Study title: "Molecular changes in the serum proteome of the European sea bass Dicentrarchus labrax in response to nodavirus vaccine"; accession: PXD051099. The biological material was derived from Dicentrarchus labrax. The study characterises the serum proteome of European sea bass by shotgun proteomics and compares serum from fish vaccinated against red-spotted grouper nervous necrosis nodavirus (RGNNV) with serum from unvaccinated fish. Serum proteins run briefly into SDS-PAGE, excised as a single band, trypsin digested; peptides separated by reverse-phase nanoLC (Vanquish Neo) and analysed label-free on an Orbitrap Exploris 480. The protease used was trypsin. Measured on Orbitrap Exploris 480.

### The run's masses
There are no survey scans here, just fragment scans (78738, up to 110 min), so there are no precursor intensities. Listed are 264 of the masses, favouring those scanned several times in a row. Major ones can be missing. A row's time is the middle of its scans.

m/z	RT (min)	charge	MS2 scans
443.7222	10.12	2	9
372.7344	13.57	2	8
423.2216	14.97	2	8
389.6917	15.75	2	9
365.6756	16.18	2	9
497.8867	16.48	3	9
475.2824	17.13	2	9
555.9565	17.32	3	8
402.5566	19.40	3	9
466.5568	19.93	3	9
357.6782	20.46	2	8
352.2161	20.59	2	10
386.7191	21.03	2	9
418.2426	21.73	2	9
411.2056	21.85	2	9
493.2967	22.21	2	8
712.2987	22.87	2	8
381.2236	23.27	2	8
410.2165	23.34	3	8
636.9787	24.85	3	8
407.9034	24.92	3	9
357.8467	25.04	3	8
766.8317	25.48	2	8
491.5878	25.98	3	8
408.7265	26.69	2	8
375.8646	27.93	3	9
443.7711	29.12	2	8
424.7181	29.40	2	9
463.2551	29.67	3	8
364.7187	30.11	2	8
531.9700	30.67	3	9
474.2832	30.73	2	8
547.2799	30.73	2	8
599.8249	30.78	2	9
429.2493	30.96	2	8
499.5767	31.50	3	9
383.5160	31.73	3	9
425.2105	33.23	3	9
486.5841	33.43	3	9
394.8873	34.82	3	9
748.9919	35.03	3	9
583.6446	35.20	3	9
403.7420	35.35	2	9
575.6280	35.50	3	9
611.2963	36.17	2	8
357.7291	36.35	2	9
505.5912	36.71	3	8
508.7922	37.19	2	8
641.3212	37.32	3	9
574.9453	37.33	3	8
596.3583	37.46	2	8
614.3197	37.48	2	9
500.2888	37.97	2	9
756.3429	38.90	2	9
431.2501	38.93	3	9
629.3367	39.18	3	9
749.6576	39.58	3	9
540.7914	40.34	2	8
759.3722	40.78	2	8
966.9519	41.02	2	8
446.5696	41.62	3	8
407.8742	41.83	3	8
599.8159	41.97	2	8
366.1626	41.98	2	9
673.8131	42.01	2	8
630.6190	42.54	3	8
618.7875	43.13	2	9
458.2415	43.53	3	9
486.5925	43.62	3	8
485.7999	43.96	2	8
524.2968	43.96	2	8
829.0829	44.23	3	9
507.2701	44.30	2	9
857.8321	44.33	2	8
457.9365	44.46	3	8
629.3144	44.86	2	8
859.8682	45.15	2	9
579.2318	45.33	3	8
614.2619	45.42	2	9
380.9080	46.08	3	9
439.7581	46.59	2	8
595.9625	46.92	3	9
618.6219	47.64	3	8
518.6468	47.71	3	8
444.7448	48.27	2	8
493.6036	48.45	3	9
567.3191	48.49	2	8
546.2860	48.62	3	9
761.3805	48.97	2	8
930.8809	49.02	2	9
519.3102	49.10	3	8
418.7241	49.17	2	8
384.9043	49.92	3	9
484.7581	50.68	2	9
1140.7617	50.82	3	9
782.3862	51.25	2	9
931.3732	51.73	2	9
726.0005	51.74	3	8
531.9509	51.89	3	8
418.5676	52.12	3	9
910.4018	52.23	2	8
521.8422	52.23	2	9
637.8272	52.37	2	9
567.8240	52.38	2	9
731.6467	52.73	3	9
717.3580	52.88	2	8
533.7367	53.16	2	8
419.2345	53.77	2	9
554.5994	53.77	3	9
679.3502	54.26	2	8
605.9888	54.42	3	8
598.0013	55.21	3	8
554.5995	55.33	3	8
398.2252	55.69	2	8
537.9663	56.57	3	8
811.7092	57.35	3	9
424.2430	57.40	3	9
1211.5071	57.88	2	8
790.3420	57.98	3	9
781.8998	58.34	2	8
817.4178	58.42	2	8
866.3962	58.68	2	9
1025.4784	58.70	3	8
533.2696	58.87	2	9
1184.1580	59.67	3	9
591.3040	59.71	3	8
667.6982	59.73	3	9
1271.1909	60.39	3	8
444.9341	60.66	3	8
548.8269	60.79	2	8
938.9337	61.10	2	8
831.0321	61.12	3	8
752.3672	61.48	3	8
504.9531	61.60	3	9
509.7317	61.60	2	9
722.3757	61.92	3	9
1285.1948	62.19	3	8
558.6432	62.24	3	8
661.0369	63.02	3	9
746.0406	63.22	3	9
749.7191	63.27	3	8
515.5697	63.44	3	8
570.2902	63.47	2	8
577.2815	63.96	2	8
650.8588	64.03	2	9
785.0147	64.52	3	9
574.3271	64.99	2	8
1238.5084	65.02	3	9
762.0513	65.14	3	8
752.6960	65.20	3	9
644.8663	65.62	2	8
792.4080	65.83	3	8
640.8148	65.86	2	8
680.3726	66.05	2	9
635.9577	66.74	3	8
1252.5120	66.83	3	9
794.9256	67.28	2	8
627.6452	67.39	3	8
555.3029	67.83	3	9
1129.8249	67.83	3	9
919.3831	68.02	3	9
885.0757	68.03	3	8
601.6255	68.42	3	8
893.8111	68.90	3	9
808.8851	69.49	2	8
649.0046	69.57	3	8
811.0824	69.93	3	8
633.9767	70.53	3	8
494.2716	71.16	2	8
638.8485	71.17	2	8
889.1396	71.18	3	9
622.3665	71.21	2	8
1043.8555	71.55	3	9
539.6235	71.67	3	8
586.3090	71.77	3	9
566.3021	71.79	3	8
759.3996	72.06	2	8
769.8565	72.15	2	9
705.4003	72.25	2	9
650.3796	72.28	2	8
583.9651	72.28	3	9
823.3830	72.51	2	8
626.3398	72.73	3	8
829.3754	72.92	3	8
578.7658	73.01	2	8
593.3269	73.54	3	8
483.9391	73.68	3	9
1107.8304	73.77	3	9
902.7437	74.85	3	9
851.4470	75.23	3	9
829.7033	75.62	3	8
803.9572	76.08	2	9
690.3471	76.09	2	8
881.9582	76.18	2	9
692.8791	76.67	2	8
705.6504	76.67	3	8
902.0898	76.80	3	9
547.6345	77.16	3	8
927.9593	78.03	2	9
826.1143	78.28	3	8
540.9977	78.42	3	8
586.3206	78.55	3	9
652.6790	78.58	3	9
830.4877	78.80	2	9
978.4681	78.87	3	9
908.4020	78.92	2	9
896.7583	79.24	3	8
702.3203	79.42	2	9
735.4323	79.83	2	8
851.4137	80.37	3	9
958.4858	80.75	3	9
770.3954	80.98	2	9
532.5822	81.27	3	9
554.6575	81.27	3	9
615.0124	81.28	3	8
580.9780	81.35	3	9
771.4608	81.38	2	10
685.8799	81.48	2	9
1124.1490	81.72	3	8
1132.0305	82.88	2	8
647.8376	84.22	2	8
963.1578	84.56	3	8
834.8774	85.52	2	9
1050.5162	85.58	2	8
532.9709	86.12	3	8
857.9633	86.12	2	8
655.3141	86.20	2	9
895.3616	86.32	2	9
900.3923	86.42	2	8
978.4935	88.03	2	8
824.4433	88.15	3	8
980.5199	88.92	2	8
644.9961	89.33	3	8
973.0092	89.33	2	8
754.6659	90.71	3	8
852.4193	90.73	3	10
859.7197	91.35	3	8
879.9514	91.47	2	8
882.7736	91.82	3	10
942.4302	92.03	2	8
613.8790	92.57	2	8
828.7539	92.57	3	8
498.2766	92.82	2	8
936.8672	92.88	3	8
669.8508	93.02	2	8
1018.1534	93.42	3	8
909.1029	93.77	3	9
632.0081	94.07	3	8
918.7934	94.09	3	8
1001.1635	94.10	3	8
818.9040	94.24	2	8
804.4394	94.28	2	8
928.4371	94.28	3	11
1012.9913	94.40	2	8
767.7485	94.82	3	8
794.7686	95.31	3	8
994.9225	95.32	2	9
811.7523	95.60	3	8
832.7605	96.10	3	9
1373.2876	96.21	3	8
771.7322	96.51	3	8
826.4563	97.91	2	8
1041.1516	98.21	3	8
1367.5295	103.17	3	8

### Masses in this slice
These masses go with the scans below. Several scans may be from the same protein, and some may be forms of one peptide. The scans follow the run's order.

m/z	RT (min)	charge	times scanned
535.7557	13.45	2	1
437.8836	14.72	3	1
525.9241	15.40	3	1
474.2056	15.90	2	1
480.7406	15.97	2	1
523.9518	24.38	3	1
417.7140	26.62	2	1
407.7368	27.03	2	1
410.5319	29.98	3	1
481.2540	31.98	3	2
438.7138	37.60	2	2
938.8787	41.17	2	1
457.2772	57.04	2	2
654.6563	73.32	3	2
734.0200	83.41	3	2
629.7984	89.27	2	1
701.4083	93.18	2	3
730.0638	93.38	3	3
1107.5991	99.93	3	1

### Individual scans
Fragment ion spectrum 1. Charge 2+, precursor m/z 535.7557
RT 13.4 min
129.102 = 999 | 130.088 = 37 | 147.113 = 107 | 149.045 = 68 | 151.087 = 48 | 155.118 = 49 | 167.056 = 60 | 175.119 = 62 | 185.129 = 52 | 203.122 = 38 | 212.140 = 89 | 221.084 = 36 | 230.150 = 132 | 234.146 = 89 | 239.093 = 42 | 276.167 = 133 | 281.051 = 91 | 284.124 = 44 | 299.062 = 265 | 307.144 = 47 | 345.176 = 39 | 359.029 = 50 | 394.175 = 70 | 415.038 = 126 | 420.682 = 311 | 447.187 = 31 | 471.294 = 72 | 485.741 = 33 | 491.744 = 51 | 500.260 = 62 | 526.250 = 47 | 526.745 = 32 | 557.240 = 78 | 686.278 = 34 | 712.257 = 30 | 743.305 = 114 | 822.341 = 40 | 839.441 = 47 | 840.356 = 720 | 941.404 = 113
Peptide: KTPGEYSC[Carbamidomethyl]K via the M+1 peak
Probability: 99%
Source protein: Ig-like domain-containing protein (LOC127363025, A0A8C4GG68)
Fragment annotation:
129.102 = 999 <y_1-H2O> | 130.088 = 37 <y_1-NH3> | 147.113 = 107 <y_1> | 149.045 = 68 <?> | 151.087 = 48 <?> | 155.118 = 49 <?> | 167.056 = 60 <?> | 175.119 = 62 <?> | 185.129 = 52 <?> | 203.122 = 38 <?> | 212.140 = 89 <b_2-H2O> | 221.084 = 36 <?> | 230.150 = 132 <b_2> | 234.146 = 89 <?> | 239.093 = 42 <?> | 276.167 = 133 <?> | 281.051 = 91 <?> | 284.124 = 44 <internal PGE> | 299.062 = 265 <?> | 307.144 = 47 <y_2> | 345.176 = 39 <?> | 359.029 = 50 <?> | 394.175 = 70 <y_3> | 415.038 = 126 <?> | 420.682 = 311 <y_7²⁺> | 447.187 = 31 <internal PGEY> | 471.294 = 72 <?> | 485.741 = 33 <?> | 491.744 = 51 <?> | 500.260 = 62 <?> | 526.250 = 47 <prec-H2O²⁺> | 526.745 = 32 <prec-NH3²⁺> | 557.240 = 78 <y_4> | 686.278 = 34 <y_5> | 712.257 = 30 <?> | 743.305 = 114 <y_6> | 822.341 = 40 <y_7-H2O> | 839.441 = 47 <?> | 840.356 = 720 <y_7> | 941.404 = 113 <y_8>

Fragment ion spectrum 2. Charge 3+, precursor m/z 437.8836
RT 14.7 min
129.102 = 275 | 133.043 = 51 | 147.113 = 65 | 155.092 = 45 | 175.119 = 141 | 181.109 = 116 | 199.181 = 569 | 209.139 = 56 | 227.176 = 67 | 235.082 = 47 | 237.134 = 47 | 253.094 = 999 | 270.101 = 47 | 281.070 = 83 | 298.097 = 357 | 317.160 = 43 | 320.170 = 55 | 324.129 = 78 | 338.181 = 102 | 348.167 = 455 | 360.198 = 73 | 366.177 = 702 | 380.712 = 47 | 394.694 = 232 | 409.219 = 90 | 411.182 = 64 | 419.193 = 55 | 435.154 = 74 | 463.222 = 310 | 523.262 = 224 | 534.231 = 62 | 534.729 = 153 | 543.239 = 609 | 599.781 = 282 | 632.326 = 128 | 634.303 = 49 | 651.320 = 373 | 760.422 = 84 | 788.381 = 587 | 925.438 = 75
Peptide: LIC[Carbamidomethyl]HHQYNAR
Probability: 99%
Source protein: Ig-like domain-containing protein (LOC127363025, A0A8C4GG68)
Fragment annotation:
129.102 = 275 <?> | 133.043 = 51 <imm. C(cam)> | 147.113 = 65 <?> | 155.092 = 45 <?> | 175.119 = 141 <y_1> | 181.109 = 116 <?> | 199.181 = 569 <a_2> | 209.139 = 56 <?> | 227.176 = 67 <b_2> | 235.082 = 47 <?> | 237.134 = 47 <?> | 253.094 = 999 <?> | 270.101 = 47 <internal C[Carbamidomethyl]H-CO> | 281.070 = 83 <?> | 298.097 = 357 <internal C[Carbamidomethyl]H> | 317.160 = 43 <?> | 320.170 = 55 <?> | 324.129 = 78 <?> | 338.181 = 102 <?> | 348.167 = 455 <?> | 360.198 = 73 <y_3> | 366.177 = 702 <?> | 380.712 = 47 <?> | 394.694 = 232 <y_6²⁺> | 409.219 = 90 <?> | 411.182 = 64 <internal IC[Carbamidomethyl]H> | 419.193 = 55 <?> | 435.154 = 74 <internal C[Carbamidomethyl]HH> | 463.222 = 310 <y_7²⁺> | 523.262 = 224 <y_4> | 534.231 = 62 <?> | 534.729 = 153 <y_8-NH3²⁺> | 543.239 = 609 <y_8²⁺> | 599.781 = 282 <y_9²⁺> | 632.326 = 128 <?> | 634.303 = 49 <?> | 651.320 = 373 <y_5> | 760.422 = 84 <?> | 788.381 = 587 <y_6> | 925.438 = 75 <y_7>

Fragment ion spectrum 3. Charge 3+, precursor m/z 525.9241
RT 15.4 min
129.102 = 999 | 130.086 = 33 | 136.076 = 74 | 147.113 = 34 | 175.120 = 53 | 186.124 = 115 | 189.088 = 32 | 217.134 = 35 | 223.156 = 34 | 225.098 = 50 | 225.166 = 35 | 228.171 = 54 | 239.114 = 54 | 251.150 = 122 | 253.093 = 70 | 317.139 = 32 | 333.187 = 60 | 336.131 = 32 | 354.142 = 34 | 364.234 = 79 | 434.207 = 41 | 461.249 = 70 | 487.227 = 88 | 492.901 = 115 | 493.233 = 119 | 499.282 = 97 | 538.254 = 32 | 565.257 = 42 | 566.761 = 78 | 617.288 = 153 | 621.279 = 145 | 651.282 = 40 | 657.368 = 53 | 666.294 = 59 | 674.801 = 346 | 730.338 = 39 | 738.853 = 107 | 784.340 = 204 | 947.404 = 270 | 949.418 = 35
Peptide: VKDTGKYYC[Carbamidomethyl]QGTR
Probability: 99%
Source protein: Ig-like domain-containing protein (LOC127363025, A0A8C4GG68)
Fragment annotation:
129.102 = 999 <?> | 130.086 = 33 <?> | 136.076 = 74 <imm. Y> | 147.113 = 34 <?> | 175.120 = 53 <y_1> | 186.124 = 115 <internal GK> | 189.088 = 32 <?> | 217.134 = 35 <?> | 223.156 = 34 <?> | 225.098 = 50 <?> | 225.166 = 35 <?> | 228.171 = 54 <b_2> | 239.114 = 54 <?> | 251.150 = 122 <?> | 253.093 = 70 <?> | 317.139 = 32 <?> | 333.187 = 60 <y_3> | 336.131 = 32 <?> | 354.142 = 34 <?> | 364.234 = 79 <?> | 434.207 = 41 <?> | 461.249 = 70 <y_4> | 487.227 = 88 <?> | 492.901 = 115 <y_12³⁺> | 493.233 = 119 <y_12³⁺ iso1> | 499.282 = 97 <?> | 538.254 = 32 <y_8²⁺> | 565.257 = 42 <?> | 566.761 = 78 <y_9²⁺> | 617.288 = 153 <y_10²⁺> | 621.279 = 145 <y_5> | 651.282 = 40 <?> | 657.368 = 53 <?> | 666.294 = 59 <y_11-NH3²⁺> | 674.801 = 346 <y_11²⁺> | 730.338 = 39 <y_12-NH3²⁺> | 738.853 = 107 <y_12²⁺> | 784.340 = 204 <y_6> | 947.404 = 270 <y_7> | 949.418 = 35 <?>

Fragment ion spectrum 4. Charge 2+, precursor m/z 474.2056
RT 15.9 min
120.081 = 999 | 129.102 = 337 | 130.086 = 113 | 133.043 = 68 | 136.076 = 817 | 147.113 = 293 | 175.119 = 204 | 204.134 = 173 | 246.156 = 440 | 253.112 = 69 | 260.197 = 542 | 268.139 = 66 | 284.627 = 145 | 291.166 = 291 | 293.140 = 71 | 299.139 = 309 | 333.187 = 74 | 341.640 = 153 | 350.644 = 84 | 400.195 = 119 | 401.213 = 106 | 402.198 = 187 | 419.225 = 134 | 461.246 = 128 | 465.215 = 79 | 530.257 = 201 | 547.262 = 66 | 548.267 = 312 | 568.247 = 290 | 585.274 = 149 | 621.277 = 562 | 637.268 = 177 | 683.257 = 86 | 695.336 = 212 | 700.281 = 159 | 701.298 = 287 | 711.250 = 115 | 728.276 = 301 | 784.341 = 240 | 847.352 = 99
Against scan 3, this peptide measures about 628.35 Da lighter. Shared peaks include scan 3's y_1, y_3, y_4, y_5 and y_6.
Peptide: YYC[Carbamidomethyl]QGTR
Probability: 99%
Source protein: Ig-like domain-containing protein (LOC127363025, A0A8C4GG68)
Fragment annotation:
120.081 = 999 <?> | 129.102 = 337 <?> | 130.086 = 113 <?> | 133.043 = 68 <imm. C(cam)> | 136.076 = 817 <imm. Y> | 147.113 = 293 <?> | 175.119 = 204 <y_1> | 204.134 = 173 <?> | 246.156 = 440 <?> | 253.112 = 69 <?> | 260.197 = 542 <?> | 268.139 = 66 <?> | 284.627 = 145 <?> | 291.166 = 291 <?> | 293.140 = 71 <?> | 299.139 = 309 <a_2> | 333.187 = 74 <y_3> | 341.640 = 153 <?> | 350.644 = 84 <?> | 400.195 = 119 <?> | 401.213 = 106 <?> | 402.198 = 187 <?> | 419.225 = 134 <?> | 461.246 = 128 <y_4> | 465.215 = 79 <?> | 530.257 = 201 <?> | 547.262 = 66 <?> | 548.267 = 312 <?> | 568.247 = 290 <?> | 585.274 = 149 <?> | 621.277 = 562 <y_5> | 637.268 = 177 <?> | 683.257 = 86 <?> | 695.336 = 212 <?> | 700.281 = 159 <?> | 701.298 = 287 <?> | 711.250 = 115 <?> | 728.276 = 301 <?> | 784.341 = 240 <y_6> | 847.352 = 99 <?>

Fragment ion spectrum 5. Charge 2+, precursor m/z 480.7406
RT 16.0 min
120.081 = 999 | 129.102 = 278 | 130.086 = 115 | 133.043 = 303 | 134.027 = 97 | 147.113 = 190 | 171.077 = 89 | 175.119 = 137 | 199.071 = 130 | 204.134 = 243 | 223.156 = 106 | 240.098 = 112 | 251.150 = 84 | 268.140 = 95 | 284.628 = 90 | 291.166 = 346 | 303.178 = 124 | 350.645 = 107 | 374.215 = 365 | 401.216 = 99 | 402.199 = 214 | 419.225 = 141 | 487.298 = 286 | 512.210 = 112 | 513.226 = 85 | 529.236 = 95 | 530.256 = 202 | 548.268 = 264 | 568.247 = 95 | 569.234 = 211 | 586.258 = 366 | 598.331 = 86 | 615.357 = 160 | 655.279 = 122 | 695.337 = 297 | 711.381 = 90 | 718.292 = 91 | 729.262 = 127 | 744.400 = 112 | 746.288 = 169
Peptide: ESEQLAQR
Probability: 99%
Source protein: Ig-like domain-containing protein (LOC127363025, A0A8C4GG68)
Fragment annotation:
120.081 = 999 <?> | 129.102 = 278 <?> | 130.086 = 115 <?> | 133.043 = 303 <?> | 134.027 = 97 <?> | 147.113 = 190 <?> | 171.077 = 89 <?> | 175.119 = 137 <y_1> | 199.071 = 130 <b_2-H2O> | 204.134 = 243 <?> | 223.156 = 106 <?> | 240.098 = 112 <?> | 251.150 = 84 <?> | 268.140 = 95 <?> | 284.628 = 90 <?> | 291.166 = 346 <?> | 303.178 = 124 <y_2> | 350.645 = 107 <?> | 374.215 = 365 <y_3> | 401.216 = 99 <?> | 402.199 = 214 <?> | 419.225 = 141 <?> | 487.298 = 286 <y_4> | 512.210 = 112 <?> | 513.226 = 85 <?> | 529.236 = 95 <?> | 530.256 = 202 <?> | 548.268 = 264 <?> | 568.247 = 95 <?> | 569.234 = 211 <?> | 586.258 = 366 <?> | 598.331 = 86 <y_5-NH3> | 615.357 = 160 <y_5> | 655.279 = 122 <?> | 695.337 = 297 <?> | 711.381 = 90 <?> | 718.292 = 91 <?> | 729.262 = 127 <?> | 744.400 = 112 <y_6> | 746.288 = 169 <?>

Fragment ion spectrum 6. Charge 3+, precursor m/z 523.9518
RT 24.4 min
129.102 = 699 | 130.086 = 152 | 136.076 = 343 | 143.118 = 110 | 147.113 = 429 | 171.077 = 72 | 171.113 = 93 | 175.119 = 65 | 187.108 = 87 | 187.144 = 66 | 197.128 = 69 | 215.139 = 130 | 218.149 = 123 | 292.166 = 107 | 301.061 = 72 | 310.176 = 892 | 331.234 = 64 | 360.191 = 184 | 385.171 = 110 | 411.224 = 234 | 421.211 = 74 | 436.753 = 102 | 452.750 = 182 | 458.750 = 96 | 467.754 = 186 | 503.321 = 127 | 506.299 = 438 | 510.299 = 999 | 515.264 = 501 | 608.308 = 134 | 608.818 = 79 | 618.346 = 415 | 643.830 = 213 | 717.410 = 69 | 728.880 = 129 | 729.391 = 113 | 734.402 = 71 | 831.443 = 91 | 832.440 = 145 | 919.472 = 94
Peptide: LGIATSENHC[Carbamidomethyl]LVKK
Probability: 90%
Source protein: Ig-like domain-containing protein (LOC127363025, A0A8C4GG68)
Fragment annotation:
129.102 = 699 <y_1-H2O> | 130.086 = 152 <y_1-NH3> | 136.076 = 343 <?> | 143.118 = 110 <a_2> | 147.113 = 429 <y_1> | 171.077 = 72 <?> | 171.113 = 93 <b_2> | 175.119 = 65 <?> | 187.108 = 87 <?> | 187.144 = 66 <?> | 197.128 = 69 <?> | 215.139 = 130 <?> | 218.149 = 123 <?> | 292.166 = 107 <?> | 301.061 = 72 <?> | 310.176 = 892 <?> | 331.234 = 64 <?> | 360.191 = 184 <?> | 385.171 = 110 <?> | 411.224 = 234 <?> | 421.211 = 74 <?> | 436.753 = 102 <?> | 452.750 = 182 <?> | 458.750 = 96 <?> | 467.754 = 186 <?> | 503.321 = 127 <?> | 506.299 = 438 <?> | 510.299 = 999 <?> | 515.264 = 501 <?> | 608.308 = 134 <y_10²⁺> | 608.818 = 79 <?> | 618.346 = 415 <?> | 643.830 = 213 <y_11²⁺> | 717.410 = 69 <?> | 728.880 = 129 <y_13²⁺> | 729.391 = 113 <?> | 734.402 = 71 <?> | 831.443 = 91 <?> | 832.440 = 145 <?> | 919.472 = 94 <?>
Likely interfering peptide: QSDVDATLAK (2+), giving y_2 218.149, y_3 331.234, y_5 503.321, y_6 618.346, y_7 717.410, y_8 832.440, y_9 919.472

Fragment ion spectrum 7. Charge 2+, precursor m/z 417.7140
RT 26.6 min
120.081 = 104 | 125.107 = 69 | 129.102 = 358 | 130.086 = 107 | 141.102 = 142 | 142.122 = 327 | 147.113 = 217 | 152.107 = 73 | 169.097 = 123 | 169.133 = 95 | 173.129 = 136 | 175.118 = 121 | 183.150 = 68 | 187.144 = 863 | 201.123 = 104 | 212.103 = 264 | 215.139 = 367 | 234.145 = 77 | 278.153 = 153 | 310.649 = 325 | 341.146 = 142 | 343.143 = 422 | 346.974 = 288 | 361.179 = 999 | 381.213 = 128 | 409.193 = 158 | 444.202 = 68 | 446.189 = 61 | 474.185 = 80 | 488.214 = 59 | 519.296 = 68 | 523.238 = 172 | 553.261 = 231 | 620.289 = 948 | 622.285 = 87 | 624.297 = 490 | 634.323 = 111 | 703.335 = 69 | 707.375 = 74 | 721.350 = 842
Peptide: ITPNMMK
Probability: 99%
Source protein: Ig-like domain-containing protein (LOC127363025, A0A8C4GG68)
Fragment annotation:
120.081 = 104 <?> | 125.107 = 69 <?> | 129.102 = 358 <y_1-H2O> | 130.086 = 107 <y_1-NH3> | 141.102 = 142 <?> | 142.122 = 327 <?> | 147.113 = 217 <y_1> | 152.107 = 73 <?> | 169.097 = 123 <?> | 169.133 = 95 <?> | 173.129 = 136 <?> | 175.118 = 121 <?> | 183.150 = 68 <?> | 187.144 = 863 <a_2> | 201.123 = 104 <?> | 212.103 = 264 <internal PN> | 215.139 = 367 <b_2> | 234.145 = 77 <?> | 278.153 = 153 <y_2> | 310.649 = 325 <y_5²⁺> | 341.146 = 142 <?> | 343.143 = 422 <internal PNM> | 346.974 = 288 <?> | 361.179 = 999 <?> | 381.213 = 128 <?> | 409.193 = 158 <y_3> | 444.202 = 68 <?> | 446.189 = 61 <?> | 474.185 = 80 <internal PNMM> | 488.214 = 59 <?> | 519.296 = 68 <?> | 523.238 = 172 <y_4> | 553.261 = 231 <?> | 620.289 = 948 <y_5> | 622.285 = 87 <?> | 624.297 = 490 <?> | 634.323 = 111 <?> | 703.335 = 69 <?> | 707.375 = 74 <?> | 721.350 = 842 <?>
Likely interfering peptide: IPAGDFSK (2+), giving y_2 234.145, y_3 381.213, y_5 553.261, y_6 624.297, y_7 721.350

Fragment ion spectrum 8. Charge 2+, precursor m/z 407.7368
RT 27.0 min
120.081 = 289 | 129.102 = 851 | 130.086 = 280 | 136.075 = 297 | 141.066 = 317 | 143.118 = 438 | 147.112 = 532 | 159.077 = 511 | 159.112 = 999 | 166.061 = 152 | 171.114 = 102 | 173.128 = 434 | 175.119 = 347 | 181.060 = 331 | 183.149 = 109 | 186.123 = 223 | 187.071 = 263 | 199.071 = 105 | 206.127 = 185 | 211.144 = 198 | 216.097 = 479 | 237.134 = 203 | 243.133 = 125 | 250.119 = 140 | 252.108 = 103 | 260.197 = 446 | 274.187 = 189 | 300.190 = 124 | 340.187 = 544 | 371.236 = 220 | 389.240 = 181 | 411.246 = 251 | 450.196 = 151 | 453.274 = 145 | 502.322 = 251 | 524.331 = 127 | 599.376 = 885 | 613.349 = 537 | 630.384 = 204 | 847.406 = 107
Peptide: SQPLEIK
Probability: 99%
Source protein: Ig-like domain-containing protein (LOC127363025, A0A8C4GG68)
Fragment annotation:
120.081 = 289 <?> | 129.102 = 851 <y_1-H2O> | 130.086 = 280 <y_1-NH3> | 136.075 = 297 <?> | 141.066 = 317 <?> | 143.118 = 438 <?> | 147.112 = 532 <y_1> | 159.077 = 511 <?> | 159.112 = 999 <?> | 166.061 = 152 <?> | 171.114 = 102 <?> | 173.128 = 434 <?> | 175.119 = 347 <?> | 181.060 = 331 <?> | 183.149 = 109 <?> | 186.123 = 223 <?> | 187.071 = 263 <?> | 199.071 = 105 <b_2-NH3> | 206.127 = 185 <?> | 211.144 = 198 <?> | 216.097 = 479 <b_2> | 237.134 = 203 <?> | 243.133 = 125 <?> | 250.119 = 140 <?> | 252.108 = 103 <?> | 260.197 = 446 <y_2> | 274.187 = 189 <?> | 300.190 = 124 <y_5²⁺> | 340.187 = 544 <internal PLE> | 371.236 = 220 <?> | 389.240 = 181 <y_3> | 411.246 = 251 <?> | 450.196 = 151 <?> | 453.274 = 145 <?> | 502.322 = 251 <y_4> | 524.331 = 127 <?> | 599.376 = 885 <y_5> | 613.349 = 537 <?> | 630.384 = 204 <?> | 847.406 = 107 <?>

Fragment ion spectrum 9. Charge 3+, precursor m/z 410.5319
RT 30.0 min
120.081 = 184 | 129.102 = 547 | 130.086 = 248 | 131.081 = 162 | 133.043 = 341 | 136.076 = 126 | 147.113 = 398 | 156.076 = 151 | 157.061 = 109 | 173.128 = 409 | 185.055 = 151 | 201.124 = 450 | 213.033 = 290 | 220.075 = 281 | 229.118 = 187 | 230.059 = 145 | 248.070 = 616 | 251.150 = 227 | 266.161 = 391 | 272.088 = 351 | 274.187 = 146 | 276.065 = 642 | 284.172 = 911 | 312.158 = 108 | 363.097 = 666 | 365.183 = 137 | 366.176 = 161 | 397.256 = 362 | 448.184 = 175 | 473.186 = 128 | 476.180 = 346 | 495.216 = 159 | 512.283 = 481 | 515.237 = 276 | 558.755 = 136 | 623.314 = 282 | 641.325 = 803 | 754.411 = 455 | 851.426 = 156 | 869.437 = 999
Peptide: LSC[Carbamidomethyl]DIEDIHK
Probability: 99%
Source protein: Ig-like domain-containing protein (LOC127363025, A0A8C4GG68)
Fragment annotation:
120.081 = 184 <?> | 129.102 = 547 <y_1-H2O> | 130.086 = 248 <y_1-NH3> | 131.081 = 162 <?> | 133.043 = 341 <imm. C(cam)> | 136.076 = 126 <?> | 147.113 = 398 <y_1> | 156.076 = 151 <?> | 157.061 = 109 <?> | 173.128 = 409 <a_2> | 185.055 = 151 <?> | 201.124 = 450 <b_2> | 213.033 = 290 <?> | 220.075 = 281 <internal SC[Carbamidomethyl]-CO> | 229.118 = 187 <internal DI> | 230.059 = 145 <internal SC[Carbamidomethyl]-H2O> | 248.070 = 616 <internal SC[Carbamidomethyl]> | 251.150 = 227 <internal IH> | 266.161 = 391 <y_2-H2O> | 272.088 = 351 <?> | 274.187 = 146 <?> | 276.065 = 642 <internal C[Carbamidomethyl]D> | 284.172 = 911 <y_2> | 312.158 = 108 <y_5-H2O²⁺> | 363.097 = 666 <internal SC[Carbamidomethyl]D> | 365.183 = 137 <?> | 366.176 = 161 <internal DIH> | 397.256 = 362 <y_3> | 448.184 = 175 <a_4> | 473.186 = 128 <internal DIED> | 476.180 = 346 <b_4> | 495.216 = 159 <?> | 512.283 = 481 <y_4> | 515.237 = 276 <y_8²⁺> | 558.755 = 136 <y_9²⁺> | 623.314 = 282 <y_5-H2O> | 641.325 = 803 <y_5> | 754.411 = 455 <y_6> | 851.426 = 156 <y_7-H2O> | 869.437 = 999 <y_7>

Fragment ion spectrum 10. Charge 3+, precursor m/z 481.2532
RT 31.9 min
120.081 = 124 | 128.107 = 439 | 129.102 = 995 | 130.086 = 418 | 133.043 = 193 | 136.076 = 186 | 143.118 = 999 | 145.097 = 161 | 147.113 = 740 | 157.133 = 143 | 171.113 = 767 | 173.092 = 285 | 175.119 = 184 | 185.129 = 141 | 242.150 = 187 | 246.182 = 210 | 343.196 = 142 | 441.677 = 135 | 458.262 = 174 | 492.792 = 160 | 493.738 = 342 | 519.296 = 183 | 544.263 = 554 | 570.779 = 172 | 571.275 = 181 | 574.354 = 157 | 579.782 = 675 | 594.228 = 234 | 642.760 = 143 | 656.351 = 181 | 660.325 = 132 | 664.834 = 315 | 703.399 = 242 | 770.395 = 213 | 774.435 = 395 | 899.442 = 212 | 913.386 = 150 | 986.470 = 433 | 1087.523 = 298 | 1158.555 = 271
Compared with scan 6, the neutral mass is about 128.10 Da lighter. The peaks in common include scan 6's b_2 and y_1. Moved by the same mass, divided by the ion's charge: that scan's y_10²⁺ to 544.263 (y_9²⁺ here), y_11²⁺ to 579.782 (y_10²⁺ here), y_13²⁺ to 664.834 (y_12²⁺ here).
Peptide: LGIATSENHC[Carbamidomethyl]LVK
Probability: 99%
Source protein: Ig-like domain-containing protein (LOC127363025, A0A8C4GG68)
Fragment annotation:
120.081 = 124 <?> | 128.107 = 439 <?> | 129.102 = 995 <y_1-H2O> | 130.086 = 418 <y_1-NH3> | 133.043 = 193 <imm. C(cam)> | 136.076 = 186 <?> | 143.118 = 999 <a_2> | 145.097 = 161 <internal AT-CO> | 147.113 = 740 <y_1> | 157.133 = 143 <internal IA-CO> | 171.113 = 767 <b_2> | 173.092 = 285 <internal AT> | 175.119 = 184 <?> | 185.129 = 141 <internal IA> | 242.150 = 187 <internal GIA> | 246.182 = 210 <y_2> | 343.196 = 142 <internal GIAT> | 441.677 = 135 <?> | 458.262 = 174 <?> | 492.792 = 160 <?> | 493.738 = 342 <y_8²⁺> | 519.296 = 183 <y_4> | 544.263 = 554 <y_9²⁺> | 570.779 = 172 <y_10-H2O²⁺> | 571.275 = 181 <?> | 574.354 = 157 <?> | 579.782 = 675 <y_10²⁺> | 594.228 = 234 <?> | 642.760 = 143 <?> | 656.351 = 181 <y_5> | 660.325 = 132 <?> | 664.834 = 315 <y_12²⁺> | 703.399 = 242 <?> | 770.395 = 213 <y_6> | 774.435 = 395 <?> | 899.442 = 212 <y_7> | 913.386 = 150 <?> | 986.470 = 433 <y_8> | 1087.523 = 298 <y_9> | 1158.555 = 271 <y_10>

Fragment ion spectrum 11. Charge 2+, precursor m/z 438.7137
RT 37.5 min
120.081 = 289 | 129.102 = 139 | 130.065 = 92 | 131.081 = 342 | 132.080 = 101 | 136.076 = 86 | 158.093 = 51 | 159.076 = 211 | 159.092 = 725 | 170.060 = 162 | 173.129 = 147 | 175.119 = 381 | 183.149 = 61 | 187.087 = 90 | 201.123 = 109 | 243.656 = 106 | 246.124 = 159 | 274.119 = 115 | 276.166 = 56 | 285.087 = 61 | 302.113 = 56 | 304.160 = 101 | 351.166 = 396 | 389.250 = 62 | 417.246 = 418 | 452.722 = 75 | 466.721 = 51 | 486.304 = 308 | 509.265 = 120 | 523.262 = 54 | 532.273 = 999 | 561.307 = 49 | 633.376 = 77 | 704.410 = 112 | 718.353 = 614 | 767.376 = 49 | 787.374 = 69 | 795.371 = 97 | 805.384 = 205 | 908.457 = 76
Peptide: ASWDIER
Probability: 99%
Source protein: Ig-like domain-containing protein (LOC127363025, A0A8C4GG68)
Fragment annotation:
120.081 = 289 <?> | 129.102 = 139 <?> | 130.065 = 92 <?> | 131.081 = 342 <a_2> | 132.080 = 101 <?> | 136.076 = 86 <?> | 158.093 = 51 <y_1-NH3> | 159.076 = 211 <b_2> | 159.092 = 725 <imm. W> | 170.060 = 162 <?> | 173.129 = 147 <?> | 175.119 = 381 <y_1> | 183.149 = 61 <?> | 187.087 = 90 <?> | 201.123 = 109 <?> | 243.656 = 106 <?> | 246.124 = 159 <internal SW-CO> | 274.119 = 115 <internal SW> | 276.166 = 56 <?> | 285.087 = 61 <?> | 302.113 = 56 <internal WD> | 304.160 = 101 <y_2> | 351.166 = 396 <y_5-NH3²⁺> | 389.250 = 62 <?> | 417.246 = 418 <y_3> | 452.722 = 75 <?> | 466.721 = 51 <?> | 486.304 = 308 <?> | 509.265 = 120 <?> | 523.262 = 54 <?> | 532.273 = 999 <y_4> | 561.307 = 49 <?> | 633.376 = 77 <?> | 704.410 = 112 <?> | 718.353 = 614 <y_5> | 767.376 = 49 <?> | 787.374 = 69 <y_6-H2O> | 795.371 = 97 <?> | 805.384 = 205 <y_6> | 908.457 = 76 <?>

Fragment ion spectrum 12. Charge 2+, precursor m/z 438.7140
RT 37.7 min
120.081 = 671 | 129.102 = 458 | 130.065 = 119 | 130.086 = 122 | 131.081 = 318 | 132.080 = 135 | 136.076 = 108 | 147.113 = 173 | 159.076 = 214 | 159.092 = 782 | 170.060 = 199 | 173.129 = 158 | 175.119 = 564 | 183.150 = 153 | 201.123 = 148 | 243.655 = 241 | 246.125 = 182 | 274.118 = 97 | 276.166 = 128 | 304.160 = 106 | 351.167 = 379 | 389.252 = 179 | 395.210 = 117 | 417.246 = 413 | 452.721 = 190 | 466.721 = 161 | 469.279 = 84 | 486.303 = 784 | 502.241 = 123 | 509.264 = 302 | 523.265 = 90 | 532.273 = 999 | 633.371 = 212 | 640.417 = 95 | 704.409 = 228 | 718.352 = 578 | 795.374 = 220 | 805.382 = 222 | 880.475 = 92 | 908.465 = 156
The same precursor as scan 11 and at about the same time. Shared peaks include that scan's b_2, y_1, y_2, y_3, y_4, y_5 and y_6.
Peptide: ASWDIER
Probability: 95%
Source protein: Ig-like domain-containing protein (LOC127363025, A0A8C4GG68)
Fragment annotation:
120.081 = 671 <?> | 129.102 = 458 <?> | 130.065 = 119 <?> | 130.086 = 122 <?> | 131.081 = 318 <a_2> | 132.080 = 135 <?> | 136.076 = 108 <?> | 147.113 = 173 <?> | 159.076 = 214 <b_2> | 159.092 = 782 <imm. W> | 170.060 = 199 <?> | 173.129 = 158 <?> | 175.119 = 564 <y_1> | 183.150 = 153 <?> | 201.123 = 148 <?> | 243.655 = 241 <?> | 246.125 = 182 <internal SW-CO> | 274.118 = 97 <internal SW> | 276.166 = 128 <?> | 304.160 = 106 <y_2> | 351.167 = 379 <y_5-NH3²⁺> | 389.252 = 179 <?> | 395.210 = 117 <?> | 417.246 = 413 <y_3> | 452.721 = 190 <?> | 466.721 = 161 <?> | 469.279 = 84 <?> | 486.303 = 784 <?> | 502.241 = 123 <?> | 509.264 = 302 <?> | 523.265 = 90 <?> | 532.273 = 999 <y_4> | 633.371 = 212 <?> | 640.417 = 95 <?> | 704.409 = 228 <?> | 718.352 = 578 <y_5> | 795.374 = 220 <?> | 805.382 = 222 <y_6> | 880.475 = 92 <?> | 908.465 = 156 <?>

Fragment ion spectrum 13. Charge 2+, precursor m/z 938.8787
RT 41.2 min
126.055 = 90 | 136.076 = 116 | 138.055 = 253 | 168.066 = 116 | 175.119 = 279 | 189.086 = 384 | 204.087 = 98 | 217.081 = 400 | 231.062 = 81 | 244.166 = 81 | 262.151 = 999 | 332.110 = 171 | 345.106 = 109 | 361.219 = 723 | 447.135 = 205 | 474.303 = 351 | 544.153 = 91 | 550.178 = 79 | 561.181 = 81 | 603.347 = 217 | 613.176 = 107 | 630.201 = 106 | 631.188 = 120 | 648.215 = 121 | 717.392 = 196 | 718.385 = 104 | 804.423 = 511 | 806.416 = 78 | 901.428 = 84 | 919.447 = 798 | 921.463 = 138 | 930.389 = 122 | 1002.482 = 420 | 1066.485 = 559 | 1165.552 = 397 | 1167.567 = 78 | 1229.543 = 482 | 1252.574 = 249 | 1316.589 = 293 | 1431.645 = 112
Peptide: no reliable match

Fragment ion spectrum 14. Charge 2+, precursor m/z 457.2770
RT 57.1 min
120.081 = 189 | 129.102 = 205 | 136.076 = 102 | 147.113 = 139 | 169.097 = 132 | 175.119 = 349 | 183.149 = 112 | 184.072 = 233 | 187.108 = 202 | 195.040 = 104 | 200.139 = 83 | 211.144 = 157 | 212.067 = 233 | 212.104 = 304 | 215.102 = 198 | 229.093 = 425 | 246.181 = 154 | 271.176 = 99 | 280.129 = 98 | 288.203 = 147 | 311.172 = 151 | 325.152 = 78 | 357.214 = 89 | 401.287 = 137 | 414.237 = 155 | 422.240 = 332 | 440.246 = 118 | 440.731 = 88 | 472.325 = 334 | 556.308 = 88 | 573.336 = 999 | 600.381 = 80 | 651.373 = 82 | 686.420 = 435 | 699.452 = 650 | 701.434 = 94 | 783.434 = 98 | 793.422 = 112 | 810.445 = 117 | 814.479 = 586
Peptide: VDGGLALLR
Probability: 99%
Source protein: Ig-like domain-containing protein (LOC127363025, A0A8C4GG68)
Fragment annotation:
120.081 = 189 <?> | 129.102 = 205 <?> | 136.076 = 102 <?> | 147.113 = 139 <?> | 169.097 = 132 <?> | 175.119 = 349 <y_1> | 183.149 = 112 <?> | 184.072 = 233 <?> | 187.108 = 202 <a_2> | 195.040 = 104 <?> | 200.139 = 83 <?> | 211.144 = 157 <?> | 212.067 = 233 <?> | 212.104 = 304 <?> | 215.102 = 198 <b_2> | 229.093 = 425 <?> | 246.181 = 154 <?> | 271.176 = 99 <y_2-NH3> | 280.129 = 98 <?> | 288.203 = 147 <y_2> | 311.172 = 151 <?> | 325.152 = 78 <?> | 357.214 = 89 <?> | 401.287 = 137 <y_3> | 414.237 = 155 <?> | 422.240 = 332 <?> | 440.246 = 118 <?> | 440.731 = 88 <?> | 472.325 = 334 <y_4> | 556.308 = 88 <?> | 573.336 = 999 <?> | 600.381 = 80 <?> | 651.373 = 82 <?> | 686.420 = 435 <?> | 699.452 = 650 <y_7> | 701.434 = 94 <?> | 783.434 = 98 <?> | 793.422 = 112 <?> | 810.445 = 117 <?> | 814.479 = 586 <y_8>

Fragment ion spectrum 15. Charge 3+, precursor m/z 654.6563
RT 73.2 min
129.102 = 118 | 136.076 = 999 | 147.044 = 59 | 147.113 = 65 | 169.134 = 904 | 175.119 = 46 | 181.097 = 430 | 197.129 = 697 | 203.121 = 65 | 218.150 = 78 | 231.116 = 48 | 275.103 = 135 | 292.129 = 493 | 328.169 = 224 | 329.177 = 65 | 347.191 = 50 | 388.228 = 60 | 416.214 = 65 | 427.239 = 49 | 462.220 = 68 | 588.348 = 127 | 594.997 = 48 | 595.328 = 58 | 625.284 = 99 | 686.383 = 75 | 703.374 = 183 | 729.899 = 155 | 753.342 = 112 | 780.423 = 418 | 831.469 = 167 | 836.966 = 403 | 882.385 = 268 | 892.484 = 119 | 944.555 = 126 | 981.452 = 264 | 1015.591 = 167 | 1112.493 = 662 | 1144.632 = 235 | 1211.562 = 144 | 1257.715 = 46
Peptide: APAPPVYYFFYKDNNR
Probability: 60%
Lower-ranked matches: KGETIKLTFDDQYM[Oxidation]EK (5%); anything else (35%)
The fragments do not clearly separate these candidates.
Source protein: Ig-like domain-containing protein (LOC127363025, A0A8C4GG68), if the peptide is right
Fragment annotation for the leading candidate:
129.102 = 118 <?> | 136.076 = 999 <imm. Y> | 147.044 = 59 <?> | 147.113 = 65 <?> | 169.134 = 904 <?> | 175.119 = 46 <y_1> | 181.097 = 430 <?> | 197.129 = 697 <?> | 203.121 = 65 <?> | 218.150 = 78 <?> | 231.116 = 48 <?> | 275.103 = 135 <?> | 292.129 = 493 <?> | 328.169 = 224 <?> | 329.177 = 65 <?> | 347.191 = 50 <?> | 388.228 = 60 <?> | 416.214 = 65 <?> | 427.239 = 49 <?> | 462.220 = 68 <?> | 588.348 = 127 <?> | 594.997 = 48 <?> | 595.328 = 58 <?> | 625.284 = 99 <y_9-NH3²⁺> | 686.383 = 75 <?> | 703.374 = 183 <?> | 729.899 = 155 <?> | 753.342 = 112 <?> | 780.423 = 418 <?> | 831.469 = 167 <?> | 836.966 = 403 <?> | 882.385 = 268 <?> | 892.484 = 119 <?> | 944.555 = 126 <?> | 981.452 = 264 <?> | 1015.591 = 167 <?> | 1112.493 = 662 <?> | 1144.632 = 235 <?> | 1211.562 = 144 <?> | 1257.715 = 46 <?>
Likely interfering peptide: YQITSNIEALKDSIVNR (3+), giving b_2 292.129, y_3 388.228, y_5 588.348, y_6 703.374, y_7 831.469, y_8 944.555, y_9 1015.591, y_10 1144.632, y_11 1257.715

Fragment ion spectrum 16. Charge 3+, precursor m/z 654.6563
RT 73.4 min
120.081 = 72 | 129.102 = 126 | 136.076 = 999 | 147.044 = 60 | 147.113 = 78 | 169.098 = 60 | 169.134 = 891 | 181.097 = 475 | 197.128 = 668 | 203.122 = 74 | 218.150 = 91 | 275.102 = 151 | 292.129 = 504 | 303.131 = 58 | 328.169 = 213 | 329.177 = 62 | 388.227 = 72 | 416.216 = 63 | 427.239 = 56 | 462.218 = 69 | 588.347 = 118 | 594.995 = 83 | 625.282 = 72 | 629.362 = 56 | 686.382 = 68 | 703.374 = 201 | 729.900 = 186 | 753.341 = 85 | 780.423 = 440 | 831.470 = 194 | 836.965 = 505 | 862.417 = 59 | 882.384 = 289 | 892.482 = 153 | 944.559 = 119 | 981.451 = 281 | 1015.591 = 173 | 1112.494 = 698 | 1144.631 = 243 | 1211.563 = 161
Peptide: APAPPVYYFFYKDNNR
Probability: 60%
Lower-ranked matches: anything else (40%)
Source protein: Ig-like domain-containing protein (LOC127363025, A0A8C4GG68), if the peptide is right
Fragment annotation:
120.081 = 72 <imm. F> | 129.102 = 126 <?> | 136.076 = 999 <imm. Y> | 147.044 = 60 <?> | 147.113 = 78 <?> | 169.098 = 60 <b_2> | 169.134 = 891 <?> | 181.097 = 475 <?> | 197.128 = 668 <?> | 203.122 = 74 <?> | 218.150 = 91 <?> | 275.102 = 151 <?> | 292.129 = 504 <?> | 303.131 = 58 <?> | 328.169 = 213 <?> | 329.177 = 62 <?> | 388.227 = 72 <?> | 416.216 = 63 <?> | 427.239 = 56 <?> | 462.218 = 69 <?> | 588.347 = 118 <?> | 594.995 = 83 <?> | 625.282 = 72 <y_9-NH3²⁺> | 629.362 = 56 <?> | 686.382 = 68 <?> | 703.374 = 201 <?> | 729.900 = 186 <?> | 753.341 = 85 <?> | 780.423 = 440 <?> | 831.470 = 194 <?> | 836.965 = 505 <?> | 862.417 = 59 <?> | 882.384 = 289 <?> | 892.482 = 153 <?> | 944.559 = 119 <?> | 981.451 = 281 <?> | 1015.591 = 173 <?> | 1112.494 = 698 <?> | 1144.631 = 243 <?> | 1211.563 = 161 <?>
Likely interfering peptide: YQITSNIEALKDSIVNR (3+), giving b_2 292.129, y_3 388.227, y_5 588.347, y_6 703.374, y_7 831.470, y_8 944.559, y_9 1015.591, y_10 1144.631

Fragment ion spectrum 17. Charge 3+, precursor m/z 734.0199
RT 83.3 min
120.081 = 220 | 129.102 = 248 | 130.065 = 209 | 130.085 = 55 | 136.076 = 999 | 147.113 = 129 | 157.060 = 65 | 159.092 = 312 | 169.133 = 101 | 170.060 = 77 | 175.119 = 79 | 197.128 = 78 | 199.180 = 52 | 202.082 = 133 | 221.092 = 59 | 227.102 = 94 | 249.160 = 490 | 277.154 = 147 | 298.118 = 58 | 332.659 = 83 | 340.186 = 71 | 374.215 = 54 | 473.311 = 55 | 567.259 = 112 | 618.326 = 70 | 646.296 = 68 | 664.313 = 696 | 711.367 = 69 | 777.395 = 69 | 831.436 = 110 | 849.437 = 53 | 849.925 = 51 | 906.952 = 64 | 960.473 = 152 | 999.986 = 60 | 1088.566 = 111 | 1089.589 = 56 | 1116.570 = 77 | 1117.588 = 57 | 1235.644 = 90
Peptide: SNWDYLWFKESEQLAQR
Probability: 99%
Source protein: Ig-like domain-containing protein (LOC127363025, A0A8C4GG68)
Fragment annotation:
120.081 = 220 <imm. F> | 129.102 = 248 <?> | 130.065 = 209 <?> | 130.085 = 55 <?> | 136.076 = 999 <imm. Y> | 147.113 = 129 <?> | 157.060 = 65 <?> | 159.092 = 312 <imm. W> | 169.133 = 101 <?> | 170.060 = 77 <?> | 175.119 = 79 <y_1> | 197.128 = 78 <?> | 199.180 = 52 <?> | 202.082 = 133 <b_2> | 221.092 = 59 <?> | 227.102 = 94 <?> | 249.160 = 490 <internal YL-CO> | 277.154 = 147 <internal YL> | 298.118 = 58 <?> | 332.659 = 83 <?> | 340.186 = 71 <?> | 374.215 = 54 <y_3> | 473.311 = 55 <?> | 567.259 = 112 <?> | 618.326 = 70 <y_10²⁺> | 646.296 = 68 <?> | 664.313 = 696 <?> | 711.367 = 69 <y_11²⁺> | 777.395 = 69 <?> | 831.436 = 110 <y_7> | 849.437 = 53 <y_13²⁺> | 849.925 = 51 <?> | 906.952 = 64 <y_14²⁺> | 960.473 = 152 <y_8> | 999.986 = 60 <y_15²⁺> | 1088.566 = 111 <y_9> | 1089.589 = 56 <?> | 1116.570 = 77 <?> | 1117.588 = 57 <?> | 1235.644 = 90 <y_10>

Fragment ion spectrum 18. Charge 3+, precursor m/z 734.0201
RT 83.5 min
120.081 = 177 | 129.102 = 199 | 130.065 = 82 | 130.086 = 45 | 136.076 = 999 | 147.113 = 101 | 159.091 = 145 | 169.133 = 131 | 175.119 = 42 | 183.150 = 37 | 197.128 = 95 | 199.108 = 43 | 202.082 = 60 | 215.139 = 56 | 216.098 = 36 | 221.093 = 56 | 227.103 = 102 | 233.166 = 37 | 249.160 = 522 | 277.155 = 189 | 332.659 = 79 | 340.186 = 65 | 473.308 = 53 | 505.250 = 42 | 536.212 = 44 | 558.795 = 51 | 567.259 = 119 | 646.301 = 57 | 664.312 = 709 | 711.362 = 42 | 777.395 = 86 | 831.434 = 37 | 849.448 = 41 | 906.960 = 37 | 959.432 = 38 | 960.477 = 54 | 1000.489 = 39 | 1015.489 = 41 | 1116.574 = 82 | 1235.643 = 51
Same precursor as scan 17 and at about the same time. The peaks in common include scan 17's b_2, y_1, y_7, y_8, y_10, y_11²⁺, y_13²⁺ and y_14²⁺.
Peptide: SNWDYLWFKESEQLAQR
Probability: 99%
Source protein: Ig-like domain-containing protein (LOC127363025, A0A8C4GG68)
Fragment annotation:
120.081 = 177 <imm. F> | 129.102 = 199 <?> | 130.065 = 82 <?> | 130.086 = 45 <?> | 136.076 = 999 <imm. Y> | 147.113 = 101 <?> | 159.091 = 145 <imm. W> | 169.133 = 131 <?> | 175.119 = 42 <y_1> | 183.150 = 37 <?> | 197.128 = 95 <?> | 199.108 = 43 <?> | 202.082 = 60 <b_2> | 215.139 = 56 <?> | 216.098 = 36 <?> | 221.093 = 56 <?> | 227.103 = 102 <?> | 233.166 = 37 <?> | 249.160 = 522 <?> | 277.155 = 189 <?> | 332.659 = 79 <?> | 340.186 = 65 <?> | 473.308 = 53 <?> | 505.250 = 42 <?> | 536.212 = 44 <?> | 558.795 = 51 <?> | 567.259 = 119 <?> | 646.301 = 57 <?> | 664.312 = 709 <?> | 711.362 = 42 <y_11²⁺> | 777.395 = 86 <?> | 831.434 = 37 <y_7> | 849.448 = 41 <y_13²⁺> | 906.960 = 37 <y_14²⁺> | 959.432 = 38 <?> | 960.477 = 54 <y_8> | 1000.489 = 39 <?> | 1015.489 = 41 <?> | 1116.574 = 82 <?> | 1235.643 = 51 <y_10>

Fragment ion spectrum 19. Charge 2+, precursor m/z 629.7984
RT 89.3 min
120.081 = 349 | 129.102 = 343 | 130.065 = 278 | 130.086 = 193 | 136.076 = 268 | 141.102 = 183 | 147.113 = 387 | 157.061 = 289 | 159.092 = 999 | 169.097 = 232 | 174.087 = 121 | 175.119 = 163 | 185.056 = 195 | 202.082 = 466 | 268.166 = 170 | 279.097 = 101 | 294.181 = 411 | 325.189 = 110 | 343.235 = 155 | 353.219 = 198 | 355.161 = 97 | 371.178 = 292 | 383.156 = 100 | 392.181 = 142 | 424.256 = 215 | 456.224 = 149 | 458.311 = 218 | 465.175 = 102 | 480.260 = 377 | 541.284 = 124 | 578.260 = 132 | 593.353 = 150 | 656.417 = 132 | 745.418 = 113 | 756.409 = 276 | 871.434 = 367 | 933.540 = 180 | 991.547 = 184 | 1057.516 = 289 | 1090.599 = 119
Against scan 17, this peptide measures about 941.46 Da lighter. Recurring here: that scan's b_2. Moved by the same mass: scan 17's y_9 to 147.113 (y_1 here), y_10 to 294.181 (y_2 here).
Peptide: SNWDYLWFK
Probability: 99%
Source protein: Ig-like domain-containing protein (LOC127363025, A0A8C4GG68)
Fragment annotation:
120.081 = 349 <imm. F> | 129.102 = 343 <y_1-H2O> | 130.065 = 278 <?> | 130.086 = 193 <y_1-NH3> | 136.076 = 268 <imm. Y> | 141.102 = 183 <?> | 147.113 = 387 <y_1> | 157.061 = 289 <?> | 159.092 = 999 <imm. W> | 169.097 = 232 <?> | 174.087 = 121 <a_2> | 175.119 = 163 <?> | 185.056 = 195 <b_2-NH3> | 202.082 = 466 <b_2> | 268.166 = 170 <?> | 279.097 = 101 <internal DY> | 294.181 = 411 <y_2> | 325.189 = 110 <?> | 343.235 = 155 <?> | 353.219 = 198 <?> | 355.161 = 97 <?> | 371.178 = 292 <?> | 383.156 = 100 <?> | 392.181 = 142 <internal DYL> | 424.256 = 215 <?> | 456.224 = 149 <?> | 458.311 = 218 <?> | 465.175 = 102 <internal WDY> | 480.260 = 377 <y_3> | 541.284 = 124 <?> | 578.260 = 132 <internal WDYL> | 593.353 = 150 <?> | 656.417 = 132 <?> | 745.418 = 113 <?> | 756.409 = 276 <y_5> | 871.434 = 367 <y_6> | 933.540 = 180 <?> | 991.547 = 184 <?> | 1057.516 = 289 <y_7> | 1090.599 = 119 <?>

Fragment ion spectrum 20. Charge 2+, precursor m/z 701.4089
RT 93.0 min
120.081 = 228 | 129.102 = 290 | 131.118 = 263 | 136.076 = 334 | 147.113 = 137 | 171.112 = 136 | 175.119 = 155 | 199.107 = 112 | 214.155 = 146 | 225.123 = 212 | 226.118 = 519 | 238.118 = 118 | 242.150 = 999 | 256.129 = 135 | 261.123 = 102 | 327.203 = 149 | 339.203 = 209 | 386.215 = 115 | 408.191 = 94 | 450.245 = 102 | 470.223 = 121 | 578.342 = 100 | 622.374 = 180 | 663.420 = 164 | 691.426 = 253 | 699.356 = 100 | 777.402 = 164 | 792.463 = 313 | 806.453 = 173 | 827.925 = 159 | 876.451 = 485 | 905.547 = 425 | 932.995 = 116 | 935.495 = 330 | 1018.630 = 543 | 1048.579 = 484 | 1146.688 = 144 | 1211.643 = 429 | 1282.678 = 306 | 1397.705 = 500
Peptide: GTPQLLEVILYR
Probability: 99%
Source protein: Ig-like domain-containing protein (LOC127363025, A0A8C4GG68)
Fragment annotation:
120.081 = 228 <?> | 129.102 = 290 <?> | 131.118 = 263 <?> | 136.076 = 334 <imm. Y> | 147.113 = 137 <?> | 171.112 = 136 <?> | 175.119 = 155 <y_1> | 199.107 = 112 <?> | 214.155 = 146 <?> | 225.123 = 212 <?> | 226.118 = 519 <?> | 238.118 = 118 <b_3-H2O> | 242.150 = 999 <?> | 256.129 = 135 <b_3> | 261.123 = 102 <?> | 327.203 = 149 <?> | 339.203 = 209 <internal PQL> | 386.215 = 115 <?> | 408.191 = 94 <?> | 450.245 = 102 <?> | 470.223 = 121 <?> | 578.342 = 100 <?> | 622.374 = 180 <y_10²⁺> | 663.420 = 164 <y_5> | 691.426 = 253 <?> | 699.356 = 100 <?> | 777.402 = 164 <?> | 792.463 = 313 <y_6> | 806.453 = 173 <?> | 827.925 = 159 <?> | 876.451 = 485 <?> | 905.547 = 425 <y_7> | 932.995 = 116 <?> | 935.495 = 330 <?> | 1018.630 = 543 <y_8> | 1048.579 = 484 <?> | 1146.688 = 144 <y_9> | 1211.643 = 429 <?> | 1282.678 = 306 <?> | 1397.705 = 500 <?>

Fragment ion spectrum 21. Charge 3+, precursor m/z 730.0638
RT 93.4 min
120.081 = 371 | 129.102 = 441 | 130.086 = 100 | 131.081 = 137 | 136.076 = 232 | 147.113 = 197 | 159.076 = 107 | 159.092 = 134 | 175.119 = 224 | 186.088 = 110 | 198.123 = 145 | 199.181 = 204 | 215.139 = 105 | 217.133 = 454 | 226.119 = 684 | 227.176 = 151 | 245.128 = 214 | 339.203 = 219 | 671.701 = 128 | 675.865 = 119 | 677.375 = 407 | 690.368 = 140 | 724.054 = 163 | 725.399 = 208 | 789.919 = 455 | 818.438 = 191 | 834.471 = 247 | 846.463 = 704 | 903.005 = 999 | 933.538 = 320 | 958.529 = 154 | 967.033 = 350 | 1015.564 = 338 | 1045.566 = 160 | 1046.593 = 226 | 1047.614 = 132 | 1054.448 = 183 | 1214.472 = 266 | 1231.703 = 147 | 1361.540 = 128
Peptide: GTPQLLEVILYRDGVEVMR
Probability: 99%
Source protein: Ig-like domain-containing protein (LOC127363025, A0A8C4GG68)
Fragment annotation:
120.081 = 371 <?> | 129.102 = 441 <?> | 130.086 = 100 <?> | 131.081 = 137 <a_2> | 136.076 = 232 <imm. Y> | 147.113 = 197 <?> | 159.076 = 107 <b_2> | 159.092 = 134 <?> | 175.119 = 224 <y_1> | 186.088 = 110 <?> | 198.123 = 145 <internal PQ-CO> | 199.181 = 204 <internal LL-CO> | 215.139 = 105 <?> | 217.133 = 454 <?> | 226.119 = 684 <internal PQ> | 227.176 = 151 <internal LL> | 245.128 = 214 <?> | 339.203 = 219 <internal PQL> | 671.701 = 128 <?> | 675.865 = 119 <y_11²⁺> | 677.375 = 407 <y_17³⁺> | 690.368 = 140 <y_6> | 724.054 = 163 <prec-H2O³⁺> | 725.399 = 208 <y_12²⁺> | 789.919 = 455 <y_13²⁺> | 818.438 = 191 <?> | 834.471 = 247 <?> | 846.463 = 704 <y_14²⁺> | 903.005 = 999 <y_15²⁺> | 933.538 = 320 <b_9-H2O> | 958.529 = 154 <y_16-NH3²⁺> | 967.033 = 350 <y_16²⁺> | 1015.564 = 338 <y_17²⁺> | 1045.566 = 160 <?> | 1046.593 = 226 <?> | 1047.614 = 132 <b_10-NH3> | 1054.448 = 183 <?> | 1214.472 = 266 <?> | 1231.703 = 147 <?> | 1361.540 = 128 <?>

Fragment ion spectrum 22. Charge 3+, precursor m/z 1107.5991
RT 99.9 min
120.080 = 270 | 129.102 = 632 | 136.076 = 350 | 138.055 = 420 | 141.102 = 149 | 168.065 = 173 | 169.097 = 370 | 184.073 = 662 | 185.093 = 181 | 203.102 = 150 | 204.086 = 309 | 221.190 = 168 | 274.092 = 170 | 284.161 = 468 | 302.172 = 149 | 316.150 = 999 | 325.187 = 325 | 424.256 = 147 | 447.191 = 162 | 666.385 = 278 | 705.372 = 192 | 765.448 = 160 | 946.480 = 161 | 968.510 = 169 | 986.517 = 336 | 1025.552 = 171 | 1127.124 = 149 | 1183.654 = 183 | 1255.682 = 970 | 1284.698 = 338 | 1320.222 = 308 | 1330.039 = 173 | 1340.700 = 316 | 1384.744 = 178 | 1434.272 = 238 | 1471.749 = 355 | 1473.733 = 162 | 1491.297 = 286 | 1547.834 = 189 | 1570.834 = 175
Peptide: QTVSVISDGVPVQVLEVVSEPVLQIVQMGDR
Probability: 60%
Lower-ranked matches: anything else (40%)
Source protein: Ig-like domain-containing protein (LOC127363025, A0A8C4GG68), if the peptide is right
Fragment annotation:
120.080 = 270 <?> | 129.102 = 632 <?> | 136.076 = 350 <?> | 138.055 = 420 <?> | 141.102 = 149 <?> | 168.065 = 173 <?> | 169.097 = 370 <?> | 184.073 = 662 <?> | 185.093 = 181 <?> | 203.102 = 150 <?> | 204.086 = 309 <?> | 221.190 = 168 <?> | 274.092 = 170 <?> | 284.161 = 468 <?> | 302.172 = 149 <?> | 316.150 = 999 <?> | 325.187 = 325 <?> | 424.256 = 147 <?> | 447.191 = 162 <?> | 666.385 = 278 <?> | 705.372 = 192 <?> | 765.448 = 160 <?> | 946.480 = 161 <y_8> | 968.510 = 169 <b_10-H2O> | 986.517 = 336 <b_10> | 1025.552 = 171 <?> | 1127.124 = 149 <?> | 1183.654 = 183 <?> | 1255.682 = 970 <y_11> | 1284.698 = 338 <?> | 1320.222 = 308 <?> | 1330.039 = 173 <?> | 1340.700 = 316 <?> | 1384.744 = 178 <y_12> | 1434.272 = 238 <?> | 1471.749 = 355 <y_13> | 1473.733 = 162 <?> | 1491.297 = 286 <?> | 1547.834 = 189 <?> | 1570.834 = 175 <y_14>

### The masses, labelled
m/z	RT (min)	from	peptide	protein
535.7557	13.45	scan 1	KTPGEYSC[Carbamidomethyl]K via the M+1 peak	Ig-like domain-containing protein (A0A8C4GG68)
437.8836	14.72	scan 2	LIC[Carbamidomethyl]HHQYNAR	Ig-like domain-containing protein (A0A8C4GG68)
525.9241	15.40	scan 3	VKDTGKYYC[Carbamidomethyl]QGTR	Ig-like domain-containing protein (A0A8C4GG68)
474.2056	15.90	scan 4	YYC[Carbamidomethyl]QGTR	Ig-like domain-containing protein (A0A8C4GG68)
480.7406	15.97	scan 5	ESEQLAQR	Ig-like domain-containing protein (A0A8C4GG68)
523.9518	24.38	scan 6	LGIATSENHC[Carbamidomethyl]LVKK	Ig-like domain-containing protein (A0A8C4GG68)
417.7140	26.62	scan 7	ITPNMMK	Ig-like domain-containing protein (A0A8C4GG68)
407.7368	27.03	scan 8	SQPLEIK	Ig-like domain-containing protein (A0A8C4GG68)
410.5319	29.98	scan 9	LSC[Carbamidomethyl]DIEDIHK	Ig-like domain-containing protein (A0A8C4GG68)
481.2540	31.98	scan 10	LGIATSENHC[Carbamidomethyl]LVK	Ig-like domain-containing protein (A0A8C4GG68)
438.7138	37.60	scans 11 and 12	ASWDIER	Ig-like domain-containing protein (A0A8C4GG68)
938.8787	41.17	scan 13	unknown	-
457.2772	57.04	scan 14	VDGGLALLR	Ig-like domain-containing protein (A0A8C4GG68)
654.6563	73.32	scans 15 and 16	APAPPVYYFFYKDNNR (uncertain)	Ig-like domain-containing protein (A0A8C4GG68), if the peptide is right
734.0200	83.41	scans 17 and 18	SNWDYLWFKESEQLAQR	Ig-like domain-containing protein (A0A8C4GG68)
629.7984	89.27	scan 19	SNWDYLWFK	Ig-like domain-containing protein (A0A8C4GG68)
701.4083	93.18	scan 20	GTPQLLEVILYR	Ig-like domain-containing protein (A0A8C4GG68)
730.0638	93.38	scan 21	GTPQLLEVILYRDGVEVMR	Ig-like domain-containing protein (A0A8C4GG68)
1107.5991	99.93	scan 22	QTVSVISDGVPVQVLEVVSEPVLQIVQMGDR (uncertain)	Ig-like domain-containing protein (A0A8C4GG68), if the peptide is right

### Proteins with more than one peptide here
- Scans 1, 2, 3, 4, 5, 6, 7, 8, 9, 10, 11, 12, 14, 17, 18, 19, 20 and 21: 16 peptides of Ig-like domain-containing protein (LOC127363025, A0A8C4GG68). These scans cover residues 48-74, 85-97, 109-124, 144-162, 187-193, 225-241 and 258-279 of its 388 residues. Scans 15, 16 and 22 may belong here too.